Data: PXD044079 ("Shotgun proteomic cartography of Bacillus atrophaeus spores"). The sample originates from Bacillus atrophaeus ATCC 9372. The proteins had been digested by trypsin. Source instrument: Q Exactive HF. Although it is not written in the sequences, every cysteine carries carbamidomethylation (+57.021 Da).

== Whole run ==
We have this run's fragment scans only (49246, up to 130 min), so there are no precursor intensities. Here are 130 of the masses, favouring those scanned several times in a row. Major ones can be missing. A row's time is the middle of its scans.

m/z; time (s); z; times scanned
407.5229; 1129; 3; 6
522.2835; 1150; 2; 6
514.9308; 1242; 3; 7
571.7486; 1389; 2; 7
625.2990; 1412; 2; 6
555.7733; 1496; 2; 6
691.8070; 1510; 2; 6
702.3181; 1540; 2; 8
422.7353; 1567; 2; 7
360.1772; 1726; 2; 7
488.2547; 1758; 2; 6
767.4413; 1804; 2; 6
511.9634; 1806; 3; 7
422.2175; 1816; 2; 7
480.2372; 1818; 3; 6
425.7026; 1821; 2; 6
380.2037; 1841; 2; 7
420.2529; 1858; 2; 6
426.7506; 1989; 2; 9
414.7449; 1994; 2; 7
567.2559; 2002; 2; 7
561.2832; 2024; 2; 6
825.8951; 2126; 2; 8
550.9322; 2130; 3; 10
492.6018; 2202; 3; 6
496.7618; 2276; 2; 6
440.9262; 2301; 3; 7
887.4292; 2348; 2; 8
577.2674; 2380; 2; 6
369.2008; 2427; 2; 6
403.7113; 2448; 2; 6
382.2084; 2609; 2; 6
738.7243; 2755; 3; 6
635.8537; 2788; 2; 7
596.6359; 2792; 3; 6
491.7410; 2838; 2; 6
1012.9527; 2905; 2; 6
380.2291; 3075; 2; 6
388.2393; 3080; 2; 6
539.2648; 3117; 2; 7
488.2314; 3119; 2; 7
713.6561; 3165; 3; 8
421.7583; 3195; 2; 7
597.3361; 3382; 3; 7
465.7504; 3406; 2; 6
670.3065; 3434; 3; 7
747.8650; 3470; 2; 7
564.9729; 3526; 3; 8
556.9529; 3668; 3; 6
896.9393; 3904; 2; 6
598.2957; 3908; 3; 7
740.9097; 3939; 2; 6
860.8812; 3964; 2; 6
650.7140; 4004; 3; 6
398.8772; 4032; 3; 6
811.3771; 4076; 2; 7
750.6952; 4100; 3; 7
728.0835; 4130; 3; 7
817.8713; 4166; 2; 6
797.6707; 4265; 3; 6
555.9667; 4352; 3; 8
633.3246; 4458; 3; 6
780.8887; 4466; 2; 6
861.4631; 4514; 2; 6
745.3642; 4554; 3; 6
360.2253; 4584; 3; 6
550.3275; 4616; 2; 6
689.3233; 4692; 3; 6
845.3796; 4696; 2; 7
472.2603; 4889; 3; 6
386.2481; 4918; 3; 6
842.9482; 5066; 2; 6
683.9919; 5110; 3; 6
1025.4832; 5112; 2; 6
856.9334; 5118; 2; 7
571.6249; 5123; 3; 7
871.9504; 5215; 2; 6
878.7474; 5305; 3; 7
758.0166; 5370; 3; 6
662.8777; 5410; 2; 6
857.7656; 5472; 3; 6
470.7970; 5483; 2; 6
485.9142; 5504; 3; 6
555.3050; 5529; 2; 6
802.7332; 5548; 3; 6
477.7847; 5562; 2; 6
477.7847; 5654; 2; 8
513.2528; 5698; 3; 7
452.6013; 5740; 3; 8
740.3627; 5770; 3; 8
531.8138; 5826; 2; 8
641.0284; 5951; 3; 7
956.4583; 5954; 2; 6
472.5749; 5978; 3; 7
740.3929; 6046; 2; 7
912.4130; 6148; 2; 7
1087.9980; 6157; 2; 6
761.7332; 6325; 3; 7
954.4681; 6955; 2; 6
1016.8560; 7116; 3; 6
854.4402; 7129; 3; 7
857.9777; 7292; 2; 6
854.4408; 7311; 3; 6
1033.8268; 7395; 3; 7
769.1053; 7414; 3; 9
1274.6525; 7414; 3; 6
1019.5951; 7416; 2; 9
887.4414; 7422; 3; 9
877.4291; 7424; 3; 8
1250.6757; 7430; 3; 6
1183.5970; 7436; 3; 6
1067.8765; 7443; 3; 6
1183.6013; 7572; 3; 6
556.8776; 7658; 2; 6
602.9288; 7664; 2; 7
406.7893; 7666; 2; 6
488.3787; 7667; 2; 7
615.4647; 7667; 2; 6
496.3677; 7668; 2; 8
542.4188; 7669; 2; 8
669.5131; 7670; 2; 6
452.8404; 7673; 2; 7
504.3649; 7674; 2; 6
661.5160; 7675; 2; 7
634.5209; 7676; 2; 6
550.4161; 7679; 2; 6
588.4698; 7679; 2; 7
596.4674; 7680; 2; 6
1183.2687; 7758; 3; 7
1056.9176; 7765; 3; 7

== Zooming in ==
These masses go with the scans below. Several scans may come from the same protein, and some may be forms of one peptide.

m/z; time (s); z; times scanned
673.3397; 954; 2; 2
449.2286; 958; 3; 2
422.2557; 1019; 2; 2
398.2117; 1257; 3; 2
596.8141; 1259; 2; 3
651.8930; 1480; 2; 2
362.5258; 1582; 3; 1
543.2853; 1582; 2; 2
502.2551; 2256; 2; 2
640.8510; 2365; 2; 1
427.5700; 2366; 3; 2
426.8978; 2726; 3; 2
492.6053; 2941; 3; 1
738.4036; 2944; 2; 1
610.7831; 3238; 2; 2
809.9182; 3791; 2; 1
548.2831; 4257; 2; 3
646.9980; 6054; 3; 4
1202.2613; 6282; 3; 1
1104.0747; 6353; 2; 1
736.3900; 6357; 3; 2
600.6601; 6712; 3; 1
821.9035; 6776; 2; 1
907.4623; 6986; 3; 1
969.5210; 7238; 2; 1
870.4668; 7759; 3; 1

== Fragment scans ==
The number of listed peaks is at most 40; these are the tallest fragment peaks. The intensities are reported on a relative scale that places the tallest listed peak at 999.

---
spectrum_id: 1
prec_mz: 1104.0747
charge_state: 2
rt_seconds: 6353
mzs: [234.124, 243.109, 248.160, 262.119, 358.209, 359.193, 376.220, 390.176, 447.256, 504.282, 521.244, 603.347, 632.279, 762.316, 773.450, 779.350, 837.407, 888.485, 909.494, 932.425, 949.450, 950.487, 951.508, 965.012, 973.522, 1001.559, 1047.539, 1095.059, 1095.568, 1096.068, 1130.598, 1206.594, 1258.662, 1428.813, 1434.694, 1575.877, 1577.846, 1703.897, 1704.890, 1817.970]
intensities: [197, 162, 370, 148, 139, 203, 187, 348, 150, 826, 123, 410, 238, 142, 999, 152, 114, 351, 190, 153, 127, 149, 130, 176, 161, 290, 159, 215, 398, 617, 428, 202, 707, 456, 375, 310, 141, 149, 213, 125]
Labelled peaks: 248.160 (y2 +TK) | 376.220 (y3 +Q) | 447.256 (y4 +A) | 504.282 (y5 +G) | 603.347 (y6 +V) | 773.450 (y8 +GL) | 888.485 (y9 +D) | 1001.559 (y10 +I) | 1130.598 (y11 +E) | 1428.813 (y14 +GLK) | 1575.877 (y15 +F) | 1817.970 (y17 +NQ) | 909.494 (y17^2) | 973.522 (y18^2 +Q) | 262.119 (b2 +NF) | 390.176 (b3 +Q) | 632.279 (b5 +NQ) | 779.350 (b6 +F) | 949.450 (b8 +GL) | 1206.594 (b10 +KE) | 1434.694 (b12 +ID) | 1703.897 (b15 +GLV) | 358.209 (y3-18) | 359.193 (y3-17) | 965.012 (y18-17^2) | 762.316 (b6-17) | 932.425 (b8-17) | 234.124 (a2) | 1095.059 (p-18^2) | 1095.568 (p-17^2) | 243.109 (int(QN)) | 1096.068 (p-17^2 isotope) | 1704.890 (b15 isotope)
Leading candidate: NFQNQFGLKEIDGLVGAQTK
How sure: 0.99
Other candidates: n/a
Protein: Spore cortex-lytic enzyme (BATR1942_09345, A0ABM5LYN7)

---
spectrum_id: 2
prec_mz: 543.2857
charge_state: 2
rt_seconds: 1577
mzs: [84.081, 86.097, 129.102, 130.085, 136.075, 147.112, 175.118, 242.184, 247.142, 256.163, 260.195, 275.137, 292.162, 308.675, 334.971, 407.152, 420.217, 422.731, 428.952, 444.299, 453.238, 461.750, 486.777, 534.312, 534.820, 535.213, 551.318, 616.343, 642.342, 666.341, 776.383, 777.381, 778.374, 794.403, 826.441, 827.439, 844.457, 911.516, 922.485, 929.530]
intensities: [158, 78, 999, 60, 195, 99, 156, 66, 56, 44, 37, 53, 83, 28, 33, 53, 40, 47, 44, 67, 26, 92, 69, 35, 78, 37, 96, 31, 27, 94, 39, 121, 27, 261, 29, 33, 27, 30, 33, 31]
Labelled peaks: 147.112 (y1 +K) | 260.195 (y2 +I) | 551.318 (y4 +YQ) | 666.341 (y5 +D) | 794.403 (y6 +Q) | 922.485 (y7 +K) | 461.750 (y7^2) | 292.162 (b2 +YK) | 420.217 (b3 +Q) | 129.102 (y1-18) | 130.085 (y1-17) | 242.184 (y2-18) | 776.383 (y6-18) | 777.381 (y6-17) | 453.238 (y7-17^2) | 275.137 (b2-17) | 407.152 (int(QDY)) | 535.213 (int(QDYQ)) | 84.081 (imm(K-17)) | 86.097 (imm(L/I)) | 136.075 (imm(Y))
Leading candidate: YKQDYQIK
How sure: 0.99
Other candidates: n/a
Protein: Probable glycine dehydrogenase (decarboxylating) subunit 1 (gcvPA, A0ABN3ZAU8)

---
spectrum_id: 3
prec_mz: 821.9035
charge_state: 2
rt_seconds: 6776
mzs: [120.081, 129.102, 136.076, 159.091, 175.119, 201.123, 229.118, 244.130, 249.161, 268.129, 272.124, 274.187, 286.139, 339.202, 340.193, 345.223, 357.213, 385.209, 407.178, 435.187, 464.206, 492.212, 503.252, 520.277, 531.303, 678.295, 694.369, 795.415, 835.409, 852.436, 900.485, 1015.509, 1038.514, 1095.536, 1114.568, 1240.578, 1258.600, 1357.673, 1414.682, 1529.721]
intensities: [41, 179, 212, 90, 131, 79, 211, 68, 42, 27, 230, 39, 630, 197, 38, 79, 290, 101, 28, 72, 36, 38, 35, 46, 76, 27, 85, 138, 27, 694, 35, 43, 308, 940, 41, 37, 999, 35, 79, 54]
Labelled peaks: 175.119 (y1 +R) | 274.187 (y2 +V) | 345.223 (y3 +A) | 531.303 (y4 +W) | 694.369 (y5 +Y) | 795.415 (y6 +T) | 852.436 (y7 +G) | 1038.514 (y8 +W) | 1095.536 (y9 +G) | 1258.600 (y10 +Y) | 1357.673 (y11 +V) | 1414.682 (y12 +G) | 1529.721 (y13 +D) | 229.118 (b2 +ID) | 286.139 (b3 +G) | 385.209 (b4 +V) | 835.409 (y7-17) | 1240.578 (y10-18) | 268.129 (b3-18) | 201.123 (a2) | 357.213 (a4) | 272.124 (int(DGV)) | 435.187 (int(DGVY)) | 136.076 (imm(Y)) | 159.091 (imm(W))
Leading candidate: IDGVYGWGTYWAVR
How sure: 0.99
Other candidates: n/a
Protein: Spore cortex-lytic enzyme (BATR1942_09345, A0ABM5LYN7)

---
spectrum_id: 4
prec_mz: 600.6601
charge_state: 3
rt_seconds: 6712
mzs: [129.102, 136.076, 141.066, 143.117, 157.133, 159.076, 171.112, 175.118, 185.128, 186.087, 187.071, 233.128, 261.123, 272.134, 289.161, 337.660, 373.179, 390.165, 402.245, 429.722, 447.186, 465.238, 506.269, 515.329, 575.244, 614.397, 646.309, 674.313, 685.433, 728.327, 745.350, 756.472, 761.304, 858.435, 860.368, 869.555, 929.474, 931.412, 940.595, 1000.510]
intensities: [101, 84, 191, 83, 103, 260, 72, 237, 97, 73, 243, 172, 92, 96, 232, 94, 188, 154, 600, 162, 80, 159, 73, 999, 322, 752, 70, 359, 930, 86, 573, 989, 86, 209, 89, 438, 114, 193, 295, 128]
Labelled peaks: 175.118 (y1 +R) | 289.161 (y2 +N) | 402.245 (y3 +L) | 515.329 (y4 +I) | 614.397 (y5 +V) | 685.433 (y6 +A) | 756.472 (y7 +A) | 869.555 (y8 +I) | 940.595 (y9 +A) | 187.071 (b2 +GE) | 447.186 (b4 +PY) | 761.304 (b7 +EGQ) | 860.368 (b8 +V) | 931.412 (b9 +A) | 272.134 (y2-17) | 159.076 (a2) | 143.117 (int(VA-28)) | 157.133 (int(AI-28)) | 171.112 (int(VA)) | 185.128 (int(AI)) | 186.087 (int(GQ)) | 233.128 (int(PY-28)) | 261.123 (int(PY)) | 390.165 (int(EPY)) | 575.244 (int(PYEGQ)) | 674.313 (int(PYEGQV)) | 136.076 (imm(Y))
Leading candidate: GEPYEGQVAIAAVILNR
How sure: 0.99
Other candidates: n/a
Protein: Spore cortex-lytic enzyme (BATR1942_09345, A0ABM5LYN7)

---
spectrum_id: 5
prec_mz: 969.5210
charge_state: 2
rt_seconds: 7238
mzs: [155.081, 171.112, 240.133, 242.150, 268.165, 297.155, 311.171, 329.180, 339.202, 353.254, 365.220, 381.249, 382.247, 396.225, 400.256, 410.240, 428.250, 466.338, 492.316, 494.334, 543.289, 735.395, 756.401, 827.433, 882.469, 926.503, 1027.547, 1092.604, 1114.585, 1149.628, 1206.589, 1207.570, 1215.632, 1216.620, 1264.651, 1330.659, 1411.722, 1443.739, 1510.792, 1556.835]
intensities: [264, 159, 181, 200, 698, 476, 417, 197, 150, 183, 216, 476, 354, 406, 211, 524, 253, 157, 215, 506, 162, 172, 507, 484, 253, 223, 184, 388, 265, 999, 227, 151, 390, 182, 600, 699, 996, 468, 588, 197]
Labelled peaks: 492.316 (y4) | 735.395 (y6 +NE) | 882.469 (y7 +F) | 1092.604 (y9 +PI) | 1149.628 (y10 +G) | 1264.651 (y11 +D) | 1411.722 (y12 +F) | 1510.792 (y13 +V) | 242.150 (b3 +AGL) | 329.180 (b4 +S) | 428.250 (b5 +V) | 311.171 (b4-18) | 410.240 (b5-18) | 400.256 (a5) | 155.081 (int(GP)) | 171.112 (int(GL)) | 268.165 (int(GPI))
Leading candidate: AGLSVVFDGPIFNEFVVK
How sure: 0.99
Other candidates: n/a
Protein: Probable glycine dehydrogenase (decarboxylating) subunit 1 (gcvPA, A0ABN3ZAU8)

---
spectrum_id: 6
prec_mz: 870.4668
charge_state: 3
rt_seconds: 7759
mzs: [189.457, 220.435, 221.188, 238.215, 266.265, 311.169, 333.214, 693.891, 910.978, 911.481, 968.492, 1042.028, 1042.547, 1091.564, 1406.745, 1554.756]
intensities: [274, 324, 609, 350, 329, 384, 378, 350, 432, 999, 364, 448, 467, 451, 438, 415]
Labelled peaks: 333.214 (y3 +SVK) | 1406.745 (y12) | 910.978 (y16^2) | 968.492 (y17^2 +D) | 1042.028 (y18^2 +F) | 1091.564 (y19^2 +V) | 311.169 (b4-18)
Leading candidate: AGLSVVFDGPIFNEFVVKLEDSVK
How sure: 0.90
Other candidates: n/a
Protein: Probable glycine dehydrogenase (decarboxylating) subunit 1 (gcvPA, A0ABN3ZAU8)

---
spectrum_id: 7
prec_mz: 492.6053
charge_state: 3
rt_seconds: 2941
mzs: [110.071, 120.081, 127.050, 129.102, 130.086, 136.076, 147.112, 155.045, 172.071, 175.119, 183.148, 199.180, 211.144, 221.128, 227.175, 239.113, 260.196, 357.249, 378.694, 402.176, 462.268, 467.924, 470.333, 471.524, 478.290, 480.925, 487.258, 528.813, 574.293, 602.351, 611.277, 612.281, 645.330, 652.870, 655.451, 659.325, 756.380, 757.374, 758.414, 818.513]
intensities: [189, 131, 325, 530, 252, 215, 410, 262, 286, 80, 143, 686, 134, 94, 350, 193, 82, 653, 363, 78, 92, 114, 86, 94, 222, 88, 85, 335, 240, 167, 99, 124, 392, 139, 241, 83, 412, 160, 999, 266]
Labelled peaks: 147.112 (y1 +K) | 260.196 (y2 +L) | 357.249 (y3 +P) | 470.333 (y4 +I) | 655.451 (y6 +GK) | 818.513 (y7 +Y) | 478.290 (y8^2 +H) | 528.813 (y9^2 +T) | 602.351 (y10^2 +F) | 652.870 (y11^2 +T) | 172.071 (b2 +GN) | 129.102 (y1-18) | 130.086 (y1-17) | 155.045 (b2-17) | 402.176 (b4-18) | 183.148 (int(IP-28)) | 211.144 (int(IP)) | 239.113 (int(TH)) | 462.268 (int(YGKI)) | 110.071 (imm(H)) | 120.081 (imm(F)) | 136.076 (imm(Y))
Leading candidate: GNTFTHYGKIPLK
How sure: 0.99
Other candidates: n/a
Protein: Spore cortex-lytic enzyme (BATR1942_09345, A0ABM5LYN7)

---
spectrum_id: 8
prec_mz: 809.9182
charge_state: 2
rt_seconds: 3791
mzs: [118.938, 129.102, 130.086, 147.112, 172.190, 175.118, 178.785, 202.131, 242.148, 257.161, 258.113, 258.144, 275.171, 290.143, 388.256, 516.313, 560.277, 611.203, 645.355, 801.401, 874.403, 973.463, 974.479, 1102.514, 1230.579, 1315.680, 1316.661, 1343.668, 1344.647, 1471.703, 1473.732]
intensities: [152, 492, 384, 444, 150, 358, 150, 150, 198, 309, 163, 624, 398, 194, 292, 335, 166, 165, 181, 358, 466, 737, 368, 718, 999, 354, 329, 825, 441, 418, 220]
Labelled peaks: 147.112 (y1 +K) | 275.171 (y2 +Q) | 388.256 (y3 +L) | 516.313 (y4 +Q) | 645.355 (y5 +E) | 874.403 (b6) | 973.463 (b7 +V) | 1102.514 (b8 +E) | 1230.579 (b9 +Q) | 1343.668 (b10 +L) | 1471.703 (b11 +Q) | 129.102 (y1-18) | 130.086 (y1-17) | 257.161 (y2-18) | 258.144 (y2-17) | 242.148 (int(QL))
Leading candidate: YYREYVVEQLQK isolated at M+1
How sure: 0.99
Other candidates: n/a
Protein: Spore cortex-lytic enzyme (BATR1942_09345, A0ABM5LYN7)

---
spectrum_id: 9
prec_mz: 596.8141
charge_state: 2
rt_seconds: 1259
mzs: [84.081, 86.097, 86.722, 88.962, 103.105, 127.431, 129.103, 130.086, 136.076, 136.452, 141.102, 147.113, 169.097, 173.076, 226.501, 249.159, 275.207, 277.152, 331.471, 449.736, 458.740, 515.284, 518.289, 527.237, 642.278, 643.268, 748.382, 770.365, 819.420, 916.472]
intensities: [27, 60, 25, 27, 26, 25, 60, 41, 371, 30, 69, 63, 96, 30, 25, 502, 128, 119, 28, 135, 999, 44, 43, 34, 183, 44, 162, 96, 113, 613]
Labelled peaks: 147.113 (y1 +K) | 275.207 (y2 +K) | 518.289 (y4 +QD) | 748.382 (y6 +TE) | 819.420 (y7 +A) | 916.472 (y8 +P) | 458.740 (y8^2) | 515.284 (y9^2 +L) | 277.152 (b2 +YL) | 129.103 (y1-18) | 130.086 (y1-17) | 449.736 (y8-18^2) | 249.159 (a2) | 141.102 (int(PA-28)) | 169.097 (int(PA)) | 84.081 (imm(K-17)) | 86.097 (imm(L/I)) | 136.076 (imm(Y))
Leading candidate: YLPATEQDKK
How sure: 0.99
Other candidates: n/a
Protein: Probable glycine dehydrogenase (decarboxylating) subunit 1 (gcvPA, A0ABN3ZAU8)

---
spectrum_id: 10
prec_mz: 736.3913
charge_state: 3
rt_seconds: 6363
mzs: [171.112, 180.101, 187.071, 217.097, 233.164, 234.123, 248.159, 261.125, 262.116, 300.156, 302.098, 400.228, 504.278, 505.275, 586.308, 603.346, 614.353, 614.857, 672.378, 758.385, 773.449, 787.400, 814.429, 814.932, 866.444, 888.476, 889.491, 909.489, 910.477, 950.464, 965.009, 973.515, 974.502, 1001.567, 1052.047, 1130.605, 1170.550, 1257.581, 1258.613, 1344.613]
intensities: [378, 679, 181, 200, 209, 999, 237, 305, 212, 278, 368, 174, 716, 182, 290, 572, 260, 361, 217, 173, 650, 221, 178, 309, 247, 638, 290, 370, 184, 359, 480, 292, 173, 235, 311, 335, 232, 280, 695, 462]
The same neutral mass as scan 1, at another charge and at about the same time. Recurring here: scan 1's y5, y6, y8, y9, y10, y11, y17^2 and y18^2.
Labelled peaks: 248.159 (y2 +TK) | 504.278 (y5 +GAQ) | 603.346 (y6 +V) | 773.449 (y8 +GL) | 888.476 (y9 +D) | 1001.567 (y10 +I) | 1130.605 (y11 +E) | 909.489 (y17^2) | 973.515 (y18^2 +Q) | 262.116 (b2 +NF) | 180.101 (y3-17^2) | 965.009 (y18-17^2) | 234.123 (a2) | 171.112 (int(GL))
Leading candidate: NFQNQFGLKEIDGLVGAQTK
How sure: 0.90
Other candidates: n/a
Protein: Spore cortex-lytic enzyme (BATR1942_09345, A0ABM5LYN7)

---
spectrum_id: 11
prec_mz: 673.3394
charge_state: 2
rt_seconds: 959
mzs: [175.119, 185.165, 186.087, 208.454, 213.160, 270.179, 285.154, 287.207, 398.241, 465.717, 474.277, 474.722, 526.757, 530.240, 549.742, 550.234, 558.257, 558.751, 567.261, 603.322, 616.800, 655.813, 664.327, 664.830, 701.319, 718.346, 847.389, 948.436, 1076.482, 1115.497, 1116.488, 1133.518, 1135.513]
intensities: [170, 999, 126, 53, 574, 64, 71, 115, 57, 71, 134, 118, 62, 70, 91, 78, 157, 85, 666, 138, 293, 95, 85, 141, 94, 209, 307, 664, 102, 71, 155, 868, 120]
Labelled peaks: 175.119 (y1 +R) | 474.277 (y4 +NGK) | 603.322 (y5 +E) | 718.346 (y6 +D) | 847.389 (y7 +E) | 948.436 (y8 +T) | 474.722 (y8^2) | 1133.518 (y10 +GQ) | 567.261 (y10^2) | 616.800 (y11^2 +V) | 213.160 (b2 +LV) | 270.179 (b3 +G) | 398.241 (b4 +Q) | 701.319 (y6-17) | 465.717 (y8-18^2) | 530.240 (y9-17^2) | 1115.497 (y10-18) | 1116.488 (y10-17) | 558.257 (y10-18^2) | 558.751 (y10-17^2) | 185.165 (a2) | 664.327 (p-18^2) | 664.830 (p-17^2) | 186.087 (int(GQ)) | 285.154 (int(VGQ))
Leading candidate: LVGQTEDENGKR
How sure: 0.99
Other candidates: n/a
Protein: Probable glycine dehydrogenase (decarboxylating) subunit 1 (gcvPA, A0ABN3ZAU8)

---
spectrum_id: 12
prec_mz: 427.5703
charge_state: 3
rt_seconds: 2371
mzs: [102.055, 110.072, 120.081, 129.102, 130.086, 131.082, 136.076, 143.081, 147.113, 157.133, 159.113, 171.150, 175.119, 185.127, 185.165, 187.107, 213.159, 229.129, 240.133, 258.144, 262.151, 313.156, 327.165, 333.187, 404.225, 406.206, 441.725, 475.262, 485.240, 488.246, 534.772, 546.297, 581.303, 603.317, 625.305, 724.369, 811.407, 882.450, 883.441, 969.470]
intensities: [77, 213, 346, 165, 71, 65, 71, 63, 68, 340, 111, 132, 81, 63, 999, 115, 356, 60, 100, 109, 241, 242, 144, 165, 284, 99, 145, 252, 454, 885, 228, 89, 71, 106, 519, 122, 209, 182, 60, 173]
Labelled peaks: 175.119 (y1 +R) | 262.151 (y2 +S) | 488.246 (y4 +PE) | 625.305 (y5 +H) | 313.156 (y5^2) | 724.369 (y6 +V) | 811.407 (y7 +S) | 406.206 (y7^2) | 441.725 (y8^2 +A) | 969.470 (y9 +S) | 485.240 (y9^2) | 534.772 (y10^2 +V) | 213.159 (b2 +IV) | 185.165 (a2) | 159.113 (int(VS-28)) | 187.107 (int(VS)) | 240.133 (int(VSA-18)) | 258.144 (int(VSA)) | 102.055 (imm(E)) | 110.072 (imm(H))
Leading candidate: IVVSASVHPESR
How sure: 0.99
Other candidates: n/a
Protein: Probable glycine dehydrogenase (decarboxylating) subunit 1 (gcvPA, A0ABN3ZAU8)
Probable second peptide in the scan: FKEQFGAAATGR (3+, m/z 428.22): 333.187 (y3) | 404.225 (y4) | 475.262 (y5) | 546.297 (y6) | 603.317 (y7)

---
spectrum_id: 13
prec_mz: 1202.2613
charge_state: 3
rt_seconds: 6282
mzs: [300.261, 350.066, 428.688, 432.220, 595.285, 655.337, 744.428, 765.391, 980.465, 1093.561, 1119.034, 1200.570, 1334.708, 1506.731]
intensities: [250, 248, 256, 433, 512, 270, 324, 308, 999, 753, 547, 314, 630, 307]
Labelled peaks: 432.220 (y4) | 595.285 (y5 +Y) | 765.391 (y7 +AV) | 1093.561 (y10 +LSQ) | 1334.708 (y12 +QL) | 1506.731 (b15-17)
Leading candidate: TPEKKPDAVAANM(+15.99)PGGFSNNDIQLLSQAVYGEAR
How sure: 0.60
Other candidates: n/a
Protein: Spore cortex-lytic enzyme (BATR1942_09345, A0ABM5LYN7), if the peptide is right

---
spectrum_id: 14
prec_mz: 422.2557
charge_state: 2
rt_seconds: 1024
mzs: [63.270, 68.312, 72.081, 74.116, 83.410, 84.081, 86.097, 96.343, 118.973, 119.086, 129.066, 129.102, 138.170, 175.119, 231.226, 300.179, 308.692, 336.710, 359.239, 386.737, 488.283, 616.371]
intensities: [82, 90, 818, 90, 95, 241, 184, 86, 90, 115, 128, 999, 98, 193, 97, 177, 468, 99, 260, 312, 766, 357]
Labelled peaks: 175.119 (y1 +R) | 359.239 (y3 +IA) | 488.283 (y4 +E) | 616.371 (y5 +K) | 308.692 (y5^2) | 386.737 (y7^2 +GV) | 129.066 (b2 +AG) | 300.179 (y5-17^2) | 72.081 (imm(V)) | 84.081 (imm(K-17)) | 86.097 (imm(L/I))
Leading candidate: AGVKEIAR
How sure: 0.99
Other candidates: n/a
Protein: Probable glycine dehydrogenase (decarboxylating) subunit 1 (gcvPA, A0ABN3ZAU8)

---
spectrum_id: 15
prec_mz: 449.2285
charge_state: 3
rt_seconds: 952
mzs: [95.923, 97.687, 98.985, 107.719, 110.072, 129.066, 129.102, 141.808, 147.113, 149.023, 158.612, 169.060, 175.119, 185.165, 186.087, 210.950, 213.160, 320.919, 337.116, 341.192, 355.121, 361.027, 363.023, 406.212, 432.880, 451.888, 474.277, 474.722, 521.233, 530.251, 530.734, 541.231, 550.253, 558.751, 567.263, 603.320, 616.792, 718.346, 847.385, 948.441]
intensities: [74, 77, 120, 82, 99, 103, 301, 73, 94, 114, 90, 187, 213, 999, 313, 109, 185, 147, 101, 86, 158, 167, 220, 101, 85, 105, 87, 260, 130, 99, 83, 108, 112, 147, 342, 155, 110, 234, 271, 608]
The same neutral mass as scan 11, at another charge and at about the same time. Recurring here: scan 11's y4, y5, y6, y7, y8, y8^2, y10^2 and y11^2.
Labelled peaks: 175.119 (y1 +R) | 474.277 (y4 +NGK) | 603.320 (y5 +E) | 718.346 (y6 +D) | 847.385 (y7 +E) | 948.441 (y8 +T) | 474.722 (y8^2) | 567.263 (y10^2 +GQ) | 616.792 (y11^2 +V) | 213.160 (b2 +LV) | 558.751 (y10-17^2) | 185.165 (a2) | 186.087 (int(GQ))
Leading candidate: LVGQTEDENGKR
How sure: 0.99
Other candidates: n/a
Protein: Probable glycine dehydrogenase (decarboxylating) subunit 1 (gcvPA, A0ABN3ZAU8)

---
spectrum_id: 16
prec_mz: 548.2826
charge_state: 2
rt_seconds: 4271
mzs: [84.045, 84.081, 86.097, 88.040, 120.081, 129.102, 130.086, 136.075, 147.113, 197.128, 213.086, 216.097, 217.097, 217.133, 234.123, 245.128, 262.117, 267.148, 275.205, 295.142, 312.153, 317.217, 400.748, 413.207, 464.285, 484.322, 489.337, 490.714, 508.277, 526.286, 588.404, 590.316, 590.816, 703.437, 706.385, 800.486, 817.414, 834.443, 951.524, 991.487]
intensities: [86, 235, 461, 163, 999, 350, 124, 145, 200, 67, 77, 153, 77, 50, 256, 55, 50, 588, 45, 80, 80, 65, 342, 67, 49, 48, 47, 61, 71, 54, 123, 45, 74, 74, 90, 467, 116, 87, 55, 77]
Compared with scan 1, this peptide measures about 1111.58 Da lighter. Recurring here: that scan's b2. Shifted by that mass: that scan's y15 to 464.285 (y4 here), y17 to 706.385 (y6 here).
Labelled peaks: 147.113 (y1 +K) | 317.217 (y3 +GL) | 464.285 (y4 +F) | 706.385 (y6 +NQ) | 834.443 (y7 +Q) | 262.117 (b2 +NF) | 129.102 (y1-18) | 130.086 (y1-17) | 817.414 (y7-17) | 234.123 (a2) | 84.045 (imm(Q-17)) | 84.081 (imm(K-17)) | 86.097 (imm(L/I)) | 120.081 (imm(F))
Leading candidate: NFQNQFGLK
How sure: 0.99
Other candidates: n/a
Protein: Spore cortex-lytic enzyme (BATR1942_09345, A0ABM5LYN7)
Probable second peptide in the scan: FFPDVTLKK (2+, m/z 547.82): 275.205 (y2) | 295.142 (b2) | 489.337 (y4) | 588.404 (y5) | 703.437 (y6) | 800.486 (y7)

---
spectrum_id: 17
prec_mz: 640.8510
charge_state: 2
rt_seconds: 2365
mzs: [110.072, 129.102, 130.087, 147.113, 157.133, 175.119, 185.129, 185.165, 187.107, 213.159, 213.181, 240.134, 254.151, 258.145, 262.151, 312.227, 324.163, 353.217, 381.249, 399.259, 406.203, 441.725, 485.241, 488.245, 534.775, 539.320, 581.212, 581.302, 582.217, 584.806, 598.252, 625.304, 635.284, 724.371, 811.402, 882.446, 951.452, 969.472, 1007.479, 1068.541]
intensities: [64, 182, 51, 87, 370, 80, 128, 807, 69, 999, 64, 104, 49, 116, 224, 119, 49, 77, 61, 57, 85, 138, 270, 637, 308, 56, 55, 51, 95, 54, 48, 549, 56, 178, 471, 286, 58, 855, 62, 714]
Same neutral mass as scan 12, in a different charge state and at about the same time. The peaks in common include that scan's y5, y6, y7, y7^2, y8^2, y9, y9^2 and y10^2.
Labelled peaks: 175.119 (y1 +R) | 262.151 (y2 +S) | 488.245 (y4 +PE) | 625.304 (y5 +H) | 724.371 (y6 +V) | 811.402 (y7 +S) | 406.203 (y7^2) | 882.446 (y8 +A) | 441.725 (y8^2) | 969.472 (y9 +S) | 485.241 (y9^2) | 1068.541 (y10 +V) | 534.775 (y10^2) | 213.159 (b2 +IV) | 312.227 (b3 +V) | 399.259 (b4 +S) | 381.249 (b4-18) | 539.320 (b6-18) | 185.165 (a2) | 187.107 (int(VS)) | 240.134 (int(VSA-18)) | 258.145 (int(VSA)) | 110.072 (imm(H))
Leading candidate: IVVSASVHPESR
How sure: 0.99
Other candidates: n/a
Protein: Probable glycine dehydrogenase (decarboxylating) subunit 1 (gcvPA, A0ABN3ZAU8)

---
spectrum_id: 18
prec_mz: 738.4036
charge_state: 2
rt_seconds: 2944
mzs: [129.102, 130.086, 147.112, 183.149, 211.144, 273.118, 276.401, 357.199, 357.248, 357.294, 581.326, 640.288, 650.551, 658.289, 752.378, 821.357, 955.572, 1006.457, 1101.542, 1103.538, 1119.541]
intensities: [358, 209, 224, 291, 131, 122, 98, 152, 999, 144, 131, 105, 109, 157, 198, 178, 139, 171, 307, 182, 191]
Labelled peaks: 147.112 (y1 +K) | 357.248 (y3 +PL) | 955.572 (y8) | 273.118 (b3 +GNT) | 658.289 (b6 +FTH) | 821.357 (b7 +Y) | 1006.457 (b9 +GK) | 1119.541 (b10 +I) | 129.102 (y1-18) | 130.086 (y1-17) | 640.288 (b6-18) | 1101.542 (b10-18) | 183.149 (int(IP-28)) | 211.144 (int(IP))
Leading candidate: GNTFTHYGKIPLK
How sure: 0.99
Other candidates: n/a
Protein: Spore cortex-lytic enzyme (BATR1942_09345, A0ABM5LYN7)

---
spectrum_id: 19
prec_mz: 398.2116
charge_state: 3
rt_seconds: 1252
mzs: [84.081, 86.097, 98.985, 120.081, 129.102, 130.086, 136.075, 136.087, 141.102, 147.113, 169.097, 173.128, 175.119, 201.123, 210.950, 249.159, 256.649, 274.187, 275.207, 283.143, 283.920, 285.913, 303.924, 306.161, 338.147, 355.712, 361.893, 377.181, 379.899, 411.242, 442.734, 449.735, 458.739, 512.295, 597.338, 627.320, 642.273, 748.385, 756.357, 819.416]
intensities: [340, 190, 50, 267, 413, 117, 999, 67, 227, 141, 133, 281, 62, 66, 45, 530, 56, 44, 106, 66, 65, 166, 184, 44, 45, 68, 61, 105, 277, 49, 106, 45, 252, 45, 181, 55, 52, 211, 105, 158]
Same neutral mass as scan 9, at another charge and at about the same time. The peaks in common include that scan's y1, y2, y6, y7 and y8^2.
Labelled peaks: 147.113 (y1 +K) | 275.207 (y2 +K) | 748.385 (y6) | 819.416 (y7 +A) | 458.739 (y8^2 +P) | 306.161 (y8^3) | 129.102 (y1-18) | 130.086 (y1-17) | 449.735 (y8-18^2) | 249.159 (a2) | 141.102 (int(PA-28)) | 169.097 (int(PA)) | 642.273 (int(PATEQD)) | 84.081 (imm(K-17)) | 86.097 (imm(L/I)) | 136.075 (imm(Y))
Leading candidate: YLPATEQDKK
How sure: 0.99
Other candidates: n/a
Protein: Probable glycine dehydrogenase (decarboxylating) subunit 1 (gcvPA, A0ABN3ZAU8)

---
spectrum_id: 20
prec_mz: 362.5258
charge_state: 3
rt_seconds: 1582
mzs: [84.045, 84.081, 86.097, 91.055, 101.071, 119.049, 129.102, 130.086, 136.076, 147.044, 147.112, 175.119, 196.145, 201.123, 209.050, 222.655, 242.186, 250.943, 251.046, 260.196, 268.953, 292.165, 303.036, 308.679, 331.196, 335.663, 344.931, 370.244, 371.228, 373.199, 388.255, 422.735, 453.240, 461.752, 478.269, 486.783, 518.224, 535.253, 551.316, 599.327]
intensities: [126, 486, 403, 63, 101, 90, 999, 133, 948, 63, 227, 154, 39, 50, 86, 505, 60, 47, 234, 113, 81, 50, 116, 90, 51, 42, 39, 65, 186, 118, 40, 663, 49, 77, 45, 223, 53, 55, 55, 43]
Same neutral mass as scan 2, at another charge and at about the same time. The peaks in common include that scan's b2, y1, y2, y4 and y7^2.
Labelled peaks: 147.112 (y1 +K) | 260.196 (y2 +I) | 388.255 (y3 +Q) | 551.316 (y4 +Y) | 461.752 (y7^2 +KQD) | 292.165 (b2 +YK) | 535.253 (b4 +QD) | 129.102 (y1-18) | 130.086 (y1-17) | 242.186 (y2-18) | 370.244 (y3-18) | 371.228 (y3-17) | 453.240 (y7-17^2) | 518.224 (b4-17) | 84.045 (imm(Q-17)) | 84.081 (imm(K-17)) | 86.097 (imm(L/I)) | 101.071 (imm(Q)) | 136.076 (imm(Y))
Leading candidate: YKQDYQIK
How sure: 0.99
Other candidates: n/a
Protein: Probable glycine dehydrogenase (decarboxylating) subunit 1 (gcvPA, A0ABN3ZAU8)

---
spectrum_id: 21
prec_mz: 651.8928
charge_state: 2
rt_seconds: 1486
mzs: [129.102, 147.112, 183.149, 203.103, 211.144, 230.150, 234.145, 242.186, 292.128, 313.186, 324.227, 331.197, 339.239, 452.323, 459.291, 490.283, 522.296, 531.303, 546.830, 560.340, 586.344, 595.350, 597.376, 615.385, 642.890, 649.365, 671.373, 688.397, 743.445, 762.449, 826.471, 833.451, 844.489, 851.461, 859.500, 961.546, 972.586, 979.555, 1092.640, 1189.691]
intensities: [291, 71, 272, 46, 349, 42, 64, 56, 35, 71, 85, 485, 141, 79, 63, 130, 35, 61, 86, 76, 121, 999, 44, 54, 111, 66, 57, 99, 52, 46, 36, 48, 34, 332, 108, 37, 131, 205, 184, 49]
Labelled peaks: 147.112 (y1 +K) | 234.145 (y2 +S) | 331.197 (y3 +P) | 459.291 (y4 +K) | 560.340 (y5 +T) | 688.397 (y6 +Q) | 851.461 (y7 +Y) | 979.555 (y8 +K) | 490.283 (y8^2) | 1092.640 (y9 +L) | 1189.691 (y10 +P) | 595.350 (y10^2) | 211.144 (b2 +IP) | 324.227 (b3 +L) | 452.323 (b4 +K) | 615.385 (b5 +Y) | 743.445 (b6 +Q) | 844.489 (b7 +T) | 972.586 (b8 +K) | 129.102 (y1-18) | 313.186 (y3-18) | 671.373 (y6-17) | 833.451 (y7-18) | 961.546 (y8-18) | 586.344 (y10-18^2) | 597.376 (b5-18) | 183.149 (a2) | 642.890 (p-18^2) | 230.150 (int(TK)) | 242.186 (int(LK)) | 292.128 (int(YQ)) | 339.239 (int(PLK))
Leading candidate: IPLKYQTKPSK
How sure: 0.99
Other candidates: n/a
Protein: Spore cortex-lytic enzyme (BATR1942_09345, A0ABM5LYN7)

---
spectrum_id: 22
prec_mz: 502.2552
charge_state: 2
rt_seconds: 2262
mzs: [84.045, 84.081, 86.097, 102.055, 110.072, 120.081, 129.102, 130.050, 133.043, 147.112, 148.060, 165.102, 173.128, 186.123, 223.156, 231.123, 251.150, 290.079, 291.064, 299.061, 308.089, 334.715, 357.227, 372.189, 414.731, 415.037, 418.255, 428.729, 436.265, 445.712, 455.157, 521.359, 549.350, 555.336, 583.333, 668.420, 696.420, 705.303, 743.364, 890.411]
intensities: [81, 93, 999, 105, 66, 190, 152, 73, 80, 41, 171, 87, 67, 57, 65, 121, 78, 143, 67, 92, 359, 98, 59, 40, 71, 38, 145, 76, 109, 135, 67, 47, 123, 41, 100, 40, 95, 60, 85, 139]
Labelled peaks: 148.060 (y1 +E) | 308.089 (y2 +C) | 455.157 (y3 +F) | 705.303 (y5 +HI) | 890.411 (y7 +GK) | 445.712 (y7^2) | 436.265 (b4) | 549.350 (b5 +I) | 696.420 (b6 +F) | 428.729 (b7^2 +C) | 130.050 (y1-18) | 290.079 (y2-18) | 418.255 (b4-18) | 668.420 (a6) | 186.123 (int(GK)) | 223.156 (int(HI-28)) | 251.150 (int(HI)) | 84.045 (imm(E-18)) | 84.081 (imm(K-17)) | 86.097 (imm(L/I)) | 102.055 (imm(E)) | 110.072 (imm(H)) | 120.081 (imm(F)) | 133.043 (imm(C(cam)))
Leading candidate: IGKHIFCE
How sure: 0.99
Other candidates: n/a
Protein: Spore cortex-lytic enzyme (BATR1942_09345, A0ABM5LYN7)

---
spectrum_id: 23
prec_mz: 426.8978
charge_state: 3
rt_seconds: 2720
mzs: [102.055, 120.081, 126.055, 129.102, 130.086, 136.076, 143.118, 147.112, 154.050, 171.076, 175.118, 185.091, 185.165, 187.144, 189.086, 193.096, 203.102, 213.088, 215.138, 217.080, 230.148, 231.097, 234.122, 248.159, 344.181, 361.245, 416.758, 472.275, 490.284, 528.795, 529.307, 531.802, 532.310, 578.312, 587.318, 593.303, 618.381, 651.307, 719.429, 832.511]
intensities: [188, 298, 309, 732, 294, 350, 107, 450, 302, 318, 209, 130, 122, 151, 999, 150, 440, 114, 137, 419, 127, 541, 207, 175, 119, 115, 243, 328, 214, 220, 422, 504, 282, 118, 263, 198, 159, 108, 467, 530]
Labelled peaks: 147.112 (y1 +K) | 248.159 (y2 +T) | 361.245 (y3 +L) | 490.284 (y4 +E) | 618.381 (y5 +K) | 719.429 (y6 +T) | 832.511 (y7 +L) | 416.758 (y7^2) | 531.802 (y9^2 +TE) | 217.080 (b2 +SE) | 129.102 (y1-18) | 130.086 (y1-17) | 230.148 (y2-18) | 472.275 (y4-18) | 587.318 (y10-18^2) | 189.086 (a2) | 187.144 (int(LT-28)) | 203.102 (int(ET-28)) | 213.088 (int(ET-18)) | 215.138 (int(LT)) | 231.097 (int(ET)) | 344.181 (int(TEL)) | 102.055 (imm(E))
Leading candidate: SETELTKELTK
How sure: 0.99
Other candidates: n/a
Protein: Probable glycine dehydrogenase (decarboxylating) subunit 1 (gcvPA, A0ABN3ZAU8)

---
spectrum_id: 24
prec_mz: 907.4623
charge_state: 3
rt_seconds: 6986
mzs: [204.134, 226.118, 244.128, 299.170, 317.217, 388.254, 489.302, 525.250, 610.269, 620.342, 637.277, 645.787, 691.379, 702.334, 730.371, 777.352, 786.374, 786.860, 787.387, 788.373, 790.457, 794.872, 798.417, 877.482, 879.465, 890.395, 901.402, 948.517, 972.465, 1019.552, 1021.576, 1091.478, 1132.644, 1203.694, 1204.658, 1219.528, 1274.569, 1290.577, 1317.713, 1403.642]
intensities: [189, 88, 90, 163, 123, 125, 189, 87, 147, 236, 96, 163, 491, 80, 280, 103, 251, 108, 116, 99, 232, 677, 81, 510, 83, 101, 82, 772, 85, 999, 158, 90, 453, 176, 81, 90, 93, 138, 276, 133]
Labelled peaks: 204.134 (y2 +GK) | 317.217 (y3 +L) | 388.254 (y4 +A) | 489.302 (y5 +T) | 620.342 (y6 +M) | 691.379 (y7 +A) | 790.457 (y8 +V) | 877.482 (y9 +S) | 948.517 (y10 +A) | 1019.552 (y11 +A) | 1132.644 (y12 +L) | 1317.713 (y14 +NA) | 244.128 (b2 +DK) | 730.371 (b7) | 890.395 (b8 +C) | 1091.478 (b10 +SN) | 1219.528 (b11 +Q) | 610.269 (b11^2) | 1290.577 (b12 +A) | 645.787 (b12^2) | 1403.642 (b13 +L) | 702.334 (b13^2) | 794.872 (b15^2 +NA) | 226.118 (b2-18) | 637.277 (b12-17^2) | 299.170 (int(ALN))
Leading candidate: DKATSNICSNQALNALAASVAMTALGK
How sure: 0.99
Other candidates: n/a
Protein: Probable glycine dehydrogenase (decarboxylating) subunit 1 (gcvPA, A0ABN3ZAU8)

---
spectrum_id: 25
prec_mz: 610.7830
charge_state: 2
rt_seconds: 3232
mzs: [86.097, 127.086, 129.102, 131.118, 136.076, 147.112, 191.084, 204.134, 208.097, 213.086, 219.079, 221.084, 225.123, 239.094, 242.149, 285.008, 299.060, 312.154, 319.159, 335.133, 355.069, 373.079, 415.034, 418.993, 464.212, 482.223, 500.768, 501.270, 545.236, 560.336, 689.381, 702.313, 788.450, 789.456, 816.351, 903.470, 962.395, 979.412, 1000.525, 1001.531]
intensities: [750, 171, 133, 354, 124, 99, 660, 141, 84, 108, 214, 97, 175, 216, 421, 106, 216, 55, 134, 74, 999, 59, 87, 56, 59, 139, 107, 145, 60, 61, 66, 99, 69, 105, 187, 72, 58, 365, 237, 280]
Labelled peaks: 147.112 (y1 +K) | 204.134 (y2 +G) | 319.159 (y3 +N(+0.98)) | 482.223 (y4 +Y) | 702.313 (y6 +GY) | 816.351 (y7 +N) | 979.412 (y8 +Y) | 242.149 (b2 +LQ) | 129.102 (y1-18) | 464.212 (y4-18) | 962.395 (y8-17) | 225.123 (b2-17) | 335.133 (int(YNG)) | 86.097 (imm(L/I)) | 136.076 (imm(Y))
Leading candidate: LQYNGYYN(+0.98)GK
How sure: 0.99
Other candidates: n/a
Protein: Spore cortex-lytic enzyme (BATR1942_09345, A0ABM5LYN7)

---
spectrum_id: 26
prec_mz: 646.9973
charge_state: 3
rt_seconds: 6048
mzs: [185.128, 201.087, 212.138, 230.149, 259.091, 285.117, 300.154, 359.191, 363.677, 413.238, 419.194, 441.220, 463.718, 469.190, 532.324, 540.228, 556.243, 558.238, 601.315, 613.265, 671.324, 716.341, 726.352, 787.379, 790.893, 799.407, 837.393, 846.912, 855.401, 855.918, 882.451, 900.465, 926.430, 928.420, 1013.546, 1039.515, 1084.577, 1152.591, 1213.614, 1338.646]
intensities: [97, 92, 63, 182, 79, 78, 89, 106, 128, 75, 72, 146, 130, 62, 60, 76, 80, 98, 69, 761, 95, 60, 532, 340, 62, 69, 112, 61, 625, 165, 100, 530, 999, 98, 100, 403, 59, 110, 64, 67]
Labelled peaks: 285.117 (y2 +HE) | 441.220 (y3 +R) | 556.243 (y4 +D) | 613.265 (y5 +G) | 726.352 (y6 +L) | 363.677 (y6^2) | 855.401 (y7 +E) | 926.430 (y8 +A) | 463.718 (y8^2) | 1039.515 (y9 +I) | 1152.591 (y10 +L) | 1338.646 (y12 +DA) | 790.893 (y14^2 +EI) | 230.149 (b2 +TK) | 359.191 (b3 +E) | 601.315 (b5 +EI) | 716.341 (b6 +D) | 787.379 (b7 +A) | 900.465 (b8 +L) | 1013.546 (b9 +I) | 1084.577 (b10 +A) | 1213.614 (b11 +E) | 837.393 (y7-18) | 419.194 (y7-18^2) | 846.912 (y15-17^2) | 212.138 (b2-18) | 882.451 (b8-18) | 185.128 (int(AL)) | 201.087 (int(AE)) | 259.091 (int(EE)) | 300.154 (int(IDA)) | 413.238 (int(IDAL))
Leading candidate: TKEEIDALIAELGDRHE
How sure: 0.99
Other candidates: n/a
Protein: Probable glycine dehydrogenase (decarboxylating) subunit 1 (gcvPA, A0ABN3ZAU8)

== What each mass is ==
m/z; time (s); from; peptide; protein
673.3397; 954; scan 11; LVGQTEDENGKR; gcvPA
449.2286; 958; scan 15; LVGQTEDENGKR; gcvPA
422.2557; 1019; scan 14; AGVKEIAR; gcvPA
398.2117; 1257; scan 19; YLPATEQDKK; gcvPA
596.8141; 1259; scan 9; YLPATEQDKK; gcvPA
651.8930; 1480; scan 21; IPLKYQTKPSK; Spore cortex-lytic enzyme (A0ABM5LYN7)
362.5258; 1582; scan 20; YKQDYQIK; gcvPA
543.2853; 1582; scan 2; YKQDYQIK; gcvPA
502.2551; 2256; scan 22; IGKHIFCE; Spore cortex-lytic enzyme (A0ABM5LYN7)
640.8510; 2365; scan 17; IVVSASVHPESR; gcvPA
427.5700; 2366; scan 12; IVVSASVHPESR; gcvPA
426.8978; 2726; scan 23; SETELTKELTK; gcvPA
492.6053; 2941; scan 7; GNTFTHYGKIPLK; Spore cortex-lytic enzyme (A0ABM5LYN7)
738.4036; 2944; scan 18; GNTFTHYGKIPLK; Spore cortex-lytic enzyme (A0ABM5LYN7)
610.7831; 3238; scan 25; LQYNGYYN(+0.98)GK; Spore cortex-lytic enzyme (A0ABM5LYN7)
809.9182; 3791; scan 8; YYREYVVEQLQK isolated at M+1; Spore cortex-lytic enzyme (A0ABM5LYN7)
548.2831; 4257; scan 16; NFQNQFGLK; Spore cortex-lytic enzyme (A0ABM5LYN7)
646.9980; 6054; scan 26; TKEEIDALIAELGDRHE; gcvPA
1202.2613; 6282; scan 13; TPEKKPDAVAANM(+15.99)PGGFSNNDIQLLSQAVYGEAR (uncertain); Spore cortex-lytic enzyme (A0ABM5LYN7), if the peptide is right
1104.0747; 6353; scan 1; NFQNQFGLKEIDGLVGAQTK; Spore cortex-lytic enzyme (A0ABM5LYN7)
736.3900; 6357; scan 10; NFQNQFGLKEIDGLVGAQTK; Spore cortex-lytic enzyme (A0ABM5LYN7)
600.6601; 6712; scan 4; GEPYEGQVAIAAVILNR; Spore cortex-lytic enzyme (A0ABM5LYN7)
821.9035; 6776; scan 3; IDGVYGWGTYWAVR; Spore cortex-lytic enzyme (A0ABM5LYN7)
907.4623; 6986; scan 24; DKATSNICSNQALNALAASVAMTALGK; gcvPA
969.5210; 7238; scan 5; AGLSVVFDGPIFNEFVVK; gcvPA
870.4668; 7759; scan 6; AGLSVVFDGPIFNEFVVKLEDSVK; gcvPA

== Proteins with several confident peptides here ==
- Scans 1, 3, 4, 7, 8, 10, 16, 18, 21, 22 and 25: 9 peptides of Spore cortex-lytic enzyme (BATR1942_09345, A0ABM5LYN7). These scans cover residues 51-94, 103-134, 210-226 and 302-309 of its 309 residues. Scan 13 may belong here too.
- Scans 2, 5, 6, 9, 11, 12, 14, 15, 17, 19, 20, 23, 24 and 26: 10 peptides of Probable glycine dehydrogenase (decarboxylating) subunit 1 (gcvPA, A0ABN3ZAU8). These scans cover residues 5-14, 38-45, 49-59, 158-169, 295-306, 322-356, 372-395 and 432-448 of its 448 residues.